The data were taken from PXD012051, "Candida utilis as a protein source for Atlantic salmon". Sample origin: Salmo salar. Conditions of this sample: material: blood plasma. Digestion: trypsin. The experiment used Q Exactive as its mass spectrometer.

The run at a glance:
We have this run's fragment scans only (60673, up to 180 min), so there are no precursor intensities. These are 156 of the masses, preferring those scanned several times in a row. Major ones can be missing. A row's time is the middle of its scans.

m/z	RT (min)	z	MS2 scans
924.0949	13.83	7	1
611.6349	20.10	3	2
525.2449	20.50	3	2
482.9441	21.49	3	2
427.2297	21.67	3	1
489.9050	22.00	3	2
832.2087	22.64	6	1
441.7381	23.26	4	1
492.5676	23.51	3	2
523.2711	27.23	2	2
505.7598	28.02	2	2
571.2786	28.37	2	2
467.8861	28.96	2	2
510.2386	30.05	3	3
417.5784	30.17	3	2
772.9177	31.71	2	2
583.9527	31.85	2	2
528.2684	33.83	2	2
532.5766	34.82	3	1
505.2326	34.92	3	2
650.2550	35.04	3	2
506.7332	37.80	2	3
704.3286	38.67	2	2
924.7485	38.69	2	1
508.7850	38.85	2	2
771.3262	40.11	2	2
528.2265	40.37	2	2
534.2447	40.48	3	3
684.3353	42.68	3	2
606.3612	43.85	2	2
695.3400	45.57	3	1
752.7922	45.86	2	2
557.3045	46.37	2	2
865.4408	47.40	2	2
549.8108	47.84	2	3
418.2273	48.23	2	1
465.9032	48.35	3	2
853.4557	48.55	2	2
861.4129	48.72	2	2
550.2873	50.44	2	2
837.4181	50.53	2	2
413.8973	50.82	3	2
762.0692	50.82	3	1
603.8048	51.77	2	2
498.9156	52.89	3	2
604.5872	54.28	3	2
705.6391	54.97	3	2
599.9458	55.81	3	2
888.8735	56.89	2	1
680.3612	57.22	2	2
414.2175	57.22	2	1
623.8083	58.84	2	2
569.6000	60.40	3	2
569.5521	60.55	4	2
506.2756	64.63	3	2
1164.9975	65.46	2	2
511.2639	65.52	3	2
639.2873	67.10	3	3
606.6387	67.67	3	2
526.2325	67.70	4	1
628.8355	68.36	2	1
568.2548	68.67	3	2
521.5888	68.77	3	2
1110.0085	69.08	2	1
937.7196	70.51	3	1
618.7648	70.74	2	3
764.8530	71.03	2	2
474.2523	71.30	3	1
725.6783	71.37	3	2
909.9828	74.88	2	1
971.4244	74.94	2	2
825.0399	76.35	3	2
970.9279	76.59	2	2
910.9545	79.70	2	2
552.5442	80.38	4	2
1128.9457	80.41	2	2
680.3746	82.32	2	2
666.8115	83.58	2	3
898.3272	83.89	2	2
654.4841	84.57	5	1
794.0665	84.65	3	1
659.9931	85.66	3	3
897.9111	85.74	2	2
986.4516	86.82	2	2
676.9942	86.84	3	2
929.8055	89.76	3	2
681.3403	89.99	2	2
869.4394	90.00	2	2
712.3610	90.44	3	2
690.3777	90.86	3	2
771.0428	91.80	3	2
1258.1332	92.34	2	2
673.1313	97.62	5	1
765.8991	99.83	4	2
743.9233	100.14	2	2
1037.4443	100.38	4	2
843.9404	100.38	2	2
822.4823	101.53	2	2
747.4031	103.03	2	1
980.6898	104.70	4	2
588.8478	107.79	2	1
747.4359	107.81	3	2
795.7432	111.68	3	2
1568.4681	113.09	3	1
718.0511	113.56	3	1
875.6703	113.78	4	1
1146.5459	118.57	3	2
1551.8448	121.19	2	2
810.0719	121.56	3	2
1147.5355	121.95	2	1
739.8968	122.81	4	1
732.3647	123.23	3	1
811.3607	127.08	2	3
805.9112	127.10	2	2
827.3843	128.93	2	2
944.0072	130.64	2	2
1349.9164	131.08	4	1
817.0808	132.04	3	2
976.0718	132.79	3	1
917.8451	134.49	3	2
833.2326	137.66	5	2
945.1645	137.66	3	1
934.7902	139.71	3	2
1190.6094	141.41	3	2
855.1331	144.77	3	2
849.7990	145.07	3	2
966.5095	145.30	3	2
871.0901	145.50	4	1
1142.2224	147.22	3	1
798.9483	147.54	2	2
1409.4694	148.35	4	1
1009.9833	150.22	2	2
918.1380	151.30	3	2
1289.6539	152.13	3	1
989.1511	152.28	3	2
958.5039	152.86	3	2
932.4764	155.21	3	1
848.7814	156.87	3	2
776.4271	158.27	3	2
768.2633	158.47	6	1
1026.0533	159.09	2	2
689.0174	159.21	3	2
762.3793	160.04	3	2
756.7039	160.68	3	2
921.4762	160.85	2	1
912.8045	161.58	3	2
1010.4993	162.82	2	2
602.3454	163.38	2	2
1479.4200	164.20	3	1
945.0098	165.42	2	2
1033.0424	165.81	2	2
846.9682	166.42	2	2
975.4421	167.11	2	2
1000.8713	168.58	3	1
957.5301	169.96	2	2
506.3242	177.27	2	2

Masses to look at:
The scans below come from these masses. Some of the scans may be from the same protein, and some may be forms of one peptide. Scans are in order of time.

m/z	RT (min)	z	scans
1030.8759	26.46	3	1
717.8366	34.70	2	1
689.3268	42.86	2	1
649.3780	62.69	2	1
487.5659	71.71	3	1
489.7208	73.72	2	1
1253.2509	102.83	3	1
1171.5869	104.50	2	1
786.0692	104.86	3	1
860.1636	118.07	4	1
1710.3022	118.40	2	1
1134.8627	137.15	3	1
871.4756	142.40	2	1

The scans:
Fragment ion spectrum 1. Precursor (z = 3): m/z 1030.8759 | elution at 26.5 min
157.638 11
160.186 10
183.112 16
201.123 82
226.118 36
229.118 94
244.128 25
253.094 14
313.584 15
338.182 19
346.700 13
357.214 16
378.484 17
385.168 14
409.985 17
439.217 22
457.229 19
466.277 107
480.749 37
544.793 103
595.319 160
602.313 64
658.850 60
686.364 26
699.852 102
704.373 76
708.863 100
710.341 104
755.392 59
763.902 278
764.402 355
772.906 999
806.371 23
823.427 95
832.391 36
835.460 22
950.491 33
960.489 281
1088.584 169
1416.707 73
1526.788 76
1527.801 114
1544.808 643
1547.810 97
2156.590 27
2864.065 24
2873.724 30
Peak assignments: -
Matches: none found

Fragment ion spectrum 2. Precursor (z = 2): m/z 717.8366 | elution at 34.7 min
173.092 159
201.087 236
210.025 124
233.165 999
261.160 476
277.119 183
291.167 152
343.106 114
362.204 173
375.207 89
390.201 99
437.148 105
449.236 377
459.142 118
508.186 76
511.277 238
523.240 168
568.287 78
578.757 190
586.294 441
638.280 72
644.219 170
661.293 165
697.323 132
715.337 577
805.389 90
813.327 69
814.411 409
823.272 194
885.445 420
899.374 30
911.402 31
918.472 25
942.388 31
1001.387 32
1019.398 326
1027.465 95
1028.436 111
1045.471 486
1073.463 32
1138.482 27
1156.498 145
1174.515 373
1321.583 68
Peak assignments: a(2) 233.165 | b(2) 261.160 | internal-FE 277.119 | y(3) 291.167 | y(4) 362.204 | b(3) 390.201 | internal-FEC[+57.0215] 437.148 | y(5) 449.236 | internal-FEC[+57.0215]A 508.186 | y(10)^2+ 523.240 | y(6)-H2O 568.287 | y(11)-H2O^2+ 578.757 | y(6) 586.294 | y(12)^2+ 661.293 | y(7)-H2O 697.323 | y(7) 715.337 | y(8) 814.411 | y(9) 885.445 | y(10)-H2O 1027.465 | y(10)-NH3 1028.436 | y(10) 1045.471 | b(9) 1073.463 | y(11)-H2O 1156.498 | y(11) 1174.515 | y(12) 1321.583
Matches:
1. IFEC[+57.0215]AVEHSAGSK	secure
Protein: LOW QUALITY PROTEIN: uncharacterized protein (LOC106601675, A0ABM3EK03)

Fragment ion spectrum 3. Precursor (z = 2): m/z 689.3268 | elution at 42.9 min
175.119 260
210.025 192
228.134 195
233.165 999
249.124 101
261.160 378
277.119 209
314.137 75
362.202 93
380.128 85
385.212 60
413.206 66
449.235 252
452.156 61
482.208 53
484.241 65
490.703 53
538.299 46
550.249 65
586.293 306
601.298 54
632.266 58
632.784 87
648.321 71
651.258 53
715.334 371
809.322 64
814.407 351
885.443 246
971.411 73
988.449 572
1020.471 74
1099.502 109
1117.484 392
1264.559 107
Compared with scan 2, the neutral mass is about 57.02 Da lighter. Shared peaks include that scan's b(2), y(4), y(5), y(6), y(7), y(8) and y(9). Moved by the same mass, divided by the ion's charge: scan 2's y(10) to 988.449, y(11) to 1117.484, y(12) to 1264.559, y(12)^2+ to 632.784.
Peak assignments: a(2) 233.165 | internal-FE-CO 249.124 | b(2) 261.160 | internal-FE 277.119 | y(4) 362.202 | internal-FEC 380.128 | y(5) 449.235 | y(11)-H2O^2+ 550.249 | y(6) 586.293 | y(12)^2+ 632.784 | y(7) 715.334 | y(8) 814.407 | y(9) 885.443 | y(10) 988.449 | y(11) 1117.484 | y(12) 1264.559
Matches:
1. IFECAVEHSAGSK	secure
Protein: LOW QUALITY PROTEIN: uncharacterized protein (LOC106601675, A0ABM3EK03)

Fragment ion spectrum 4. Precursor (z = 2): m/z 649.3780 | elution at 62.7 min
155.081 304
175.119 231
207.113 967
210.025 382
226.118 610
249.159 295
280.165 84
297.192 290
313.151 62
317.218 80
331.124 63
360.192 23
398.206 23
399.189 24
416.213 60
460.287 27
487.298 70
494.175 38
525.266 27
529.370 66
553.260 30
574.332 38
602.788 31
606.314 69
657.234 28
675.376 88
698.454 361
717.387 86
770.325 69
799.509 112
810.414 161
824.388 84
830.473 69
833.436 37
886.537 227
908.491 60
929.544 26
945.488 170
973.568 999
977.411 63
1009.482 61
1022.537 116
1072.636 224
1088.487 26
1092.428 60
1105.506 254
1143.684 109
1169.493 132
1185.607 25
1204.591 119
Peak assignments: b(2) 155.081 | y(1) 175.119 | b(3) 226.118 | y(6) 698.454 | y(7) 799.509 | y(8) 886.537 | y(9) 973.568 | y(10) 1072.636
Matches:
1. GPAVSSTPTVLIR	secure
Protein: LOW QUALITY PROTEIN: uncharacterized protein (LOC106601675, A0ABM3EK03)

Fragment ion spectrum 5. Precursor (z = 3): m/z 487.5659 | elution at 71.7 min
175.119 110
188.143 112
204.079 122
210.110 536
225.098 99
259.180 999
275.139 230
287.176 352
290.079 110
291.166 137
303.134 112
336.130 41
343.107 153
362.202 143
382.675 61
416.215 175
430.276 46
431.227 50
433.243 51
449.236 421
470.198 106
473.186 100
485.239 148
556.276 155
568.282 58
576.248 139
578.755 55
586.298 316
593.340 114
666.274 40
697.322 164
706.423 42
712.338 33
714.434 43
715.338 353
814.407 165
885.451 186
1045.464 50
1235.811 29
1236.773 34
Against scan 2, the neutral mass is about 26.02 Da heavier. Recurring here: scan 2's y(3), y(4), y(5), y(6), y(7), y(8), y(9) and y(10). Moved by the same mass: that scan's b(2) to 287.176, b(3) to 416.215.
Peak assignments: internal-HS 225.098 | a(2) 259.180 | b(2) 287.176 | internal-EC[+57.0215] 290.079 | y(3) 291.166 | y(4) 362.202 | b(3) 416.215 | y(5)-H2O 431.227 | y(5) 449.236 | y(6)-H2O 568.282 | b(4) 576.248 | y(11)-H2O^2+ 578.755 | y(6) 586.298 | y(7)-H2O 697.322 | y(7) 715.338 | y(8) 814.407 | y(9) 885.451 | y(10) 1045.464
Matches:
1. [+26.0157]-IFEC[+57.0215]AVEHSAGSK	probable
Protein: LOW QUALITY PROTEIN: uncharacterized protein (LOC106601675, A0ABM3EK03)

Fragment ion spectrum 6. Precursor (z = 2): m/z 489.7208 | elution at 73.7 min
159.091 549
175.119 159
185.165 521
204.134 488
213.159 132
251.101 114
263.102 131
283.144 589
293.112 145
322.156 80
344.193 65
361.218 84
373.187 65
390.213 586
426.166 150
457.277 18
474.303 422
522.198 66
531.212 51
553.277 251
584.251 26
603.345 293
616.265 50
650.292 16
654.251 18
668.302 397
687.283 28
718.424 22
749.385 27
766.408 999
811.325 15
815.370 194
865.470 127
Peak assignments: imm. W 159.091 | y(2) 204.134 | internal-FD 263.102 | a(2) 283.144 | y(3)-NH3 373.187 | y(3) 390.213 | b(3) 426.166 | internal-DYWG 522.198 | y(4) 553.277 | y(5)-H2O 650.292 | y(5) 668.302 | y(6) 815.370
Matches:
1. YFDYWGK	secure
Protein: LOW QUALITY PROTEIN: uncharacterized protein (LOC106601675, A0ABM3EK03)

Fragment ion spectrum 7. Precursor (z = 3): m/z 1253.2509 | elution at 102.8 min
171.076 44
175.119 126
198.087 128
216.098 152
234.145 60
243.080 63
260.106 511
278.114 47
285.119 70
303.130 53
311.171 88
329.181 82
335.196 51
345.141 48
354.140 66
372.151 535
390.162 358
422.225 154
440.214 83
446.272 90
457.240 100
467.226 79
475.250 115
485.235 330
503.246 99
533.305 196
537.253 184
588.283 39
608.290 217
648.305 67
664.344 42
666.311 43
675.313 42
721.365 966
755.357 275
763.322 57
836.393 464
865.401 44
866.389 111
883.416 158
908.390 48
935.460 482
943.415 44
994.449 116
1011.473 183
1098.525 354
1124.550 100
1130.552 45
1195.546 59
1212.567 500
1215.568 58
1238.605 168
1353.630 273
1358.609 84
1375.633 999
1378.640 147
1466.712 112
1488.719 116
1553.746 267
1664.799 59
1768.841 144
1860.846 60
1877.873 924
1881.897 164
Peak assignments: b(3)-H2O 311.171 | b(3) 329.181 | y(7)-NH3 763.322 | b(20)^2+ 1124.550 | y(10) 1195.546 | y(24)^2+ 1378.640 | b(26)^2+ 1488.719 | y(29)^2+ 1664.799
Matches:
1. LQSVEGEEKTFSLNSQLELDQGQWTQGSEVTC[+57.0215]K at M+2	outside chance
2. SQGC[+57.0215]C[+57.0215]LC[+57.0215]LPRFMRLTFAPESLENLYQTYFR	outside chance
3. LQSVEGEEKTFSLN[+0.9840]SQLELDQGQWTQGSEVTC[+57.0215]K at M+1	outside chance
4. LQSVEGEEKTFSLNSQLELDQGQ[+0.9840]WTQGSEVTC[+57.0215]K at M+1	outside chance
Protein: LOW QUALITY PROTEIN: uncharacterized protein (LOC106601675, A0ABM3EK03), if the peptide is right

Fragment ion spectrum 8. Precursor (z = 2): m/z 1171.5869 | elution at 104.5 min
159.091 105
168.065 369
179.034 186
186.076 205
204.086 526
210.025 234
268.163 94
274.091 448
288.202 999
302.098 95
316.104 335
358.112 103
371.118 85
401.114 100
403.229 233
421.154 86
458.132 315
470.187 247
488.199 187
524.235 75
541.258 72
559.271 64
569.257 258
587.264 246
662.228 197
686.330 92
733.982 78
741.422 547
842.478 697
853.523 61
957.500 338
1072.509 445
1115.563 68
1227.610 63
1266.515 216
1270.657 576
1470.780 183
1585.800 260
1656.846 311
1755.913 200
Peak assignments: y(2) 288.202 | internal-EGD 302.098 | y(3) 403.229 | b(5)-H2O 470.187 | b(5) 488.199 | a(6) 559.271 | b(6)-H2O 569.257 | b(6) 587.264 | b(7) 686.330 | y(7) 741.422 | y(8) 842.478 | y(9) 957.500 | b(11) 1072.509 | b(13) 1270.657 | y(14) 1470.780 | y(15) 1585.800 | y(16) 1656.846 | y(17) 1755.913
Matches:
1. VEGDSVVADSLVVDDTPAAVDIR	secure
Protein: Uncharacterized protein isoform X1 (LOC106589948, A0A1S3Q909)

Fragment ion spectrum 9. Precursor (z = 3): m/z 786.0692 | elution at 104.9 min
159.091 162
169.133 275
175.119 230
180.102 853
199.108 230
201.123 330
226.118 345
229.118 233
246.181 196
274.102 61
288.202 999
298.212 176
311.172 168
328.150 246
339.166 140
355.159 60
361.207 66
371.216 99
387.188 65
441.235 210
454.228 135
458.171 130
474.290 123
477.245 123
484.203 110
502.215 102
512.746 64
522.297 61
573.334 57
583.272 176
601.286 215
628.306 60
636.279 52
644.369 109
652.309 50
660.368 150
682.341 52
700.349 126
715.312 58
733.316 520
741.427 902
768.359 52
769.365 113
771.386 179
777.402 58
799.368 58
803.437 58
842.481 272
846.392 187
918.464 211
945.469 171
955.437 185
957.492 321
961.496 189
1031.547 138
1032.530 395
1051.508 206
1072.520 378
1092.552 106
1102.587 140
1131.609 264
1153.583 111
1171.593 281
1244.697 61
Peak assignments: y(1) 175.119 | internal-TP 199.108 | a(2) 201.123 | b(2) 229.118 | internal-GDT 274.102 | y(2) 288.202 | y(7)^2+ 371.216 | internal-ADSL 387.188 | internal-PAAVD 454.228 | b(5)-H2O 484.203 | b(5) 502.215 | y(5) 573.334 | b(6)-H2O 583.272 | b(6) 601.286 | y(6) 644.369 | b(7)-H2O 682.341 | b(7) 700.349 | y(7) 741.427 | b(8) 771.386 | y(8) 842.481 | b(10)-H2O 955.437 | y(9) 957.492 | y(10) 1072.520 | y(11)-H2O 1153.583 | y(11) 1171.593
Matches:
1. VEGDTVVADSLVVDDTPAAVDIR	secure
Protein: Uncharacterized protein isoform X1 (LOC106589948, A0A1S3Q909)

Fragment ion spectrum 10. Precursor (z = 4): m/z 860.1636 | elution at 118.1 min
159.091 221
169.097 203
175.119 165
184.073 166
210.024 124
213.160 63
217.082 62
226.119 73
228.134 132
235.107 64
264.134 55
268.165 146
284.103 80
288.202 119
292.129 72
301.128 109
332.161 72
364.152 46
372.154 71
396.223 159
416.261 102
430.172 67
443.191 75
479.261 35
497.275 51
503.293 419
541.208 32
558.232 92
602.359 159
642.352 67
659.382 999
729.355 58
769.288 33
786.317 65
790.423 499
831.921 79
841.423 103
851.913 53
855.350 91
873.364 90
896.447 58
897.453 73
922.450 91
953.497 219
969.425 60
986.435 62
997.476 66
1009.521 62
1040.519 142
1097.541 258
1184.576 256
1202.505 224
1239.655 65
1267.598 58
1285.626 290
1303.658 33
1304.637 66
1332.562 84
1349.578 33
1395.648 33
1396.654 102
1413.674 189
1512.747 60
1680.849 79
Peak assignments: imm. W 159.091 | y(1) 175.119 | internal-TD 217.082 | internal-VQ 228.134 | internal-QY-CO 264.134 | b(2)-NH3 284.103 | y(2) 288.202 | internal-QY 292.129 | b(2) 301.128 | internal-TDF 364.152 | internal-NEQ 372.154 | y(3) 416.261 | b(3) 430.172 | y(4) 503.293 | b(4)-NH3 541.208 | b(4) 558.232 | y(5) 602.359 | y(6)-NH3 642.352 | y(6) 659.382 | b(7)-NH3 769.288 | b(7) 786.317 | y(7) 790.423 | y(8) 953.497 | b(9) 986.435 | y(9) 1040.519 | y(10) 1097.541 | y(11) 1184.576 | b(11) 1202.505 | y(12)-H2O 1267.598 | y(12) 1285.626 | b(12)-NH3 1332.562 | b(12) 1349.578 | y(13)-NH3 1396.654 | y(13) 1413.674 | y(14) 1512.747
Matches:
1. WNEQGGNSLTDFVQYP[+15.9949]AVQTSGSYMGVSQLR at M+2	probable
Protein: LOW QUALITY PROTEIN: uncharacterized protein (LOC106601675, A0ABM3EK03)

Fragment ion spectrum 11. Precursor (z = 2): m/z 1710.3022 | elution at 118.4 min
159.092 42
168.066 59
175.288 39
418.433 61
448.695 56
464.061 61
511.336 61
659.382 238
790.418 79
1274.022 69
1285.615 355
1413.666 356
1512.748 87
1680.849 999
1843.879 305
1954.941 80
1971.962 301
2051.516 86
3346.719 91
Peak assignments: imm. W 159.092 | y(6) 659.382 | y(7) 790.418 | y(12) 1285.615 | y(13) 1413.666 | y(14) 1512.748 | y(16) 1680.849 | y(17) 1843.879 | y(18)-NH3 1954.941 | y(18) 1971.962
Matches:
1. WNEQGGNSLTDFVQYPAVQTSGSYMGVSQLR	probable
Protein: LOW QUALITY PROTEIN: uncharacterized protein (LOC106601675, A0ABM3EK03)

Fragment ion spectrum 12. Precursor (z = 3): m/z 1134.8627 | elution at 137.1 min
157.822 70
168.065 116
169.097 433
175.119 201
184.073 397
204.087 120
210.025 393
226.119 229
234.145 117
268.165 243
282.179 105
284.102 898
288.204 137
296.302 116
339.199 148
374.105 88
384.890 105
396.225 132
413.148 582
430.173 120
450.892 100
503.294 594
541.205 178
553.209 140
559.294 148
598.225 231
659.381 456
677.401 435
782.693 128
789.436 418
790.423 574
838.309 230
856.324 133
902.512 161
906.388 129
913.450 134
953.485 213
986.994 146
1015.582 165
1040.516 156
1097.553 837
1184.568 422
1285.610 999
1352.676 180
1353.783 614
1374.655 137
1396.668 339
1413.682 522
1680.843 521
Peak assignments: internal-PA 169.097 | y(1) 175.119 | internal-PAV 268.165 | b(2)-NH3 284.102 | y(2) 288.204 | internal-PAVQ 396.225 | b(3)-NH3 413.148 | b(3) 430.173 | y(4) 503.294 | b(4)-NH3 541.205 | b(5)-NH3 598.225 | y(6) 659.381 | y(7) 790.423 | b(8)-H2O 838.309 | b(8) 856.324 | y(17)-H2O^2+ 913.450 | y(8) 953.485 | y(9) 1040.516 | y(10) 1097.553 | y(11) 1184.568 | y(12) 1285.610 | y(13)-NH3 1396.668 | y(13) 1413.682 | y(16) 1680.843
Matches:
1. WNEQGGN[-17.0265]SLTDFVQYPAVQTSGSYMGVSQLR	outside chance
2. WNEQ[-17.0265]GGNSLTDFVQYPAVQTSGSYMGVSQLR	outside chance
3. WN[-17.0265]EQGGNSLTDFVQYPAVQTSGSYMGVSQLR	outside chance
Positional isomers that this scan does not fully resolve.
Protein: LOW QUALITY PROTEIN: uncharacterized protein (LOC106601675, A0ABM3EK03), if the peptide is right

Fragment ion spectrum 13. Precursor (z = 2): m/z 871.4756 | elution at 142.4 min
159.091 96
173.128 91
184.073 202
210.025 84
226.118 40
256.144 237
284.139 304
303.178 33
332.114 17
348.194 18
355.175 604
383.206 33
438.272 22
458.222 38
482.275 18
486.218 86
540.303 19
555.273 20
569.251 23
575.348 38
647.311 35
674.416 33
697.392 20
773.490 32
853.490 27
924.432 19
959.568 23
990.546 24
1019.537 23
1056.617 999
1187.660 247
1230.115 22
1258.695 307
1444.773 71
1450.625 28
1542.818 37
Peak assignments: imm. W 159.091 | a(2) 173.128 | internal-PW-CO 256.144 | internal-PW 284.139 | internal-PWA 355.175 | internal-VPW 383.206 | internal-PWVV 482.275 | internal-PWAM 486.218 | y(5) 575.348 | y(6) 674.416 | y(7) 773.490 | y(8) 959.568 | y(9) 1056.617 | y(10) 1187.660 | y(11) 1258.695 | y(12) 1444.773
Matches:
1. TVPWAMPWVVSLSLR	secure
Protein: Peptide-N4-N-acetyl-beta-D- glucosaminylasparagine amidase F precursor (PNGF, C0H9P8)

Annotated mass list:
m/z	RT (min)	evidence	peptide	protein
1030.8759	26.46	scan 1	unknown	-
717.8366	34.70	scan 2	IFEC[+57.0215]AVEHSAGSK	LOW QUALITY PROTEIN: uncharacterized protein (A0ABM3EK03)
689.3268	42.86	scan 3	IFECAVEHSAGSK	LOW QUALITY PROTEIN: uncharacterized protein (A0ABM3EK03)
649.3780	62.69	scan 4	GPAVSSTPTVLIR	LOW QUALITY PROTEIN: uncharacterized protein (A0ABM3EK03)
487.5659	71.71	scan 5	[+26.0157]-IFEC[+57.0215]AVEHSAGSK	LOW QUALITY PROTEIN: uncharacterized protein (A0ABM3EK03)
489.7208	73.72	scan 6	YFDYWGK	LOW QUALITY PROTEIN: uncharacterized protein (A0ABM3EK03)
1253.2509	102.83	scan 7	LQSVEGEEKTFSLNSQLELDQGQWTQGSEVTC[+57.0215]K at M+2 (only a guess)	LOW QUALITY PROTEIN: uncharacterized protein (A0ABM3EK03), if the peptide is right
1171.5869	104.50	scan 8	VEGDSVVADSLVVDDTPAAVDIR	Uncharacterized protein isoform X1 (A0A1S3Q909)
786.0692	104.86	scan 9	VEGDTVVADSLVVDDTPAAVDIR	Uncharacterized protein isoform X1 (A0A1S3Q909)
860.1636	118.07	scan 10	WNEQGGNSLTDFVQYP[+15.9949]AVQTSGSYMGVSQLR at M+2	LOW QUALITY PROTEIN: uncharacterized protein (A0ABM3EK03)
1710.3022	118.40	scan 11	WNEQGGNSLTDFVQYPAVQTSGSYMGVSQLR	LOW QUALITY PROTEIN: uncharacterized protein (A0ABM3EK03)
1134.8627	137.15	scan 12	WNEQGGN[-17.0265]SLTDFVQYPAVQTSGSYMGVSQLR (only a guess)	LOW QUALITY PROTEIN: uncharacterized protein (A0ABM3EK03), if the peptide is right
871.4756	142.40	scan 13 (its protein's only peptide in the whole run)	TVPWAMPWVVSLSLR	PNGF (rests on one peptide)

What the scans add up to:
- Scans 2, 3, 4, 5, 6, 10 and 11: 4 peptides of LOW QUALITY PROTEIN: uncharacterized protein (LOC106601675, A0ABM3EK03). These scans cover residues 120-126, 174-204, 214-226 and 447-459 of its 2529 residues. Scans 7 and 12 may belong here too.
- Scans 8 and 9: 2 peptides of Uncharacterized protein isoform X1 (LOC106589948, A0A1S3Q909). These scans cover residues 87-132 of its 620 residues.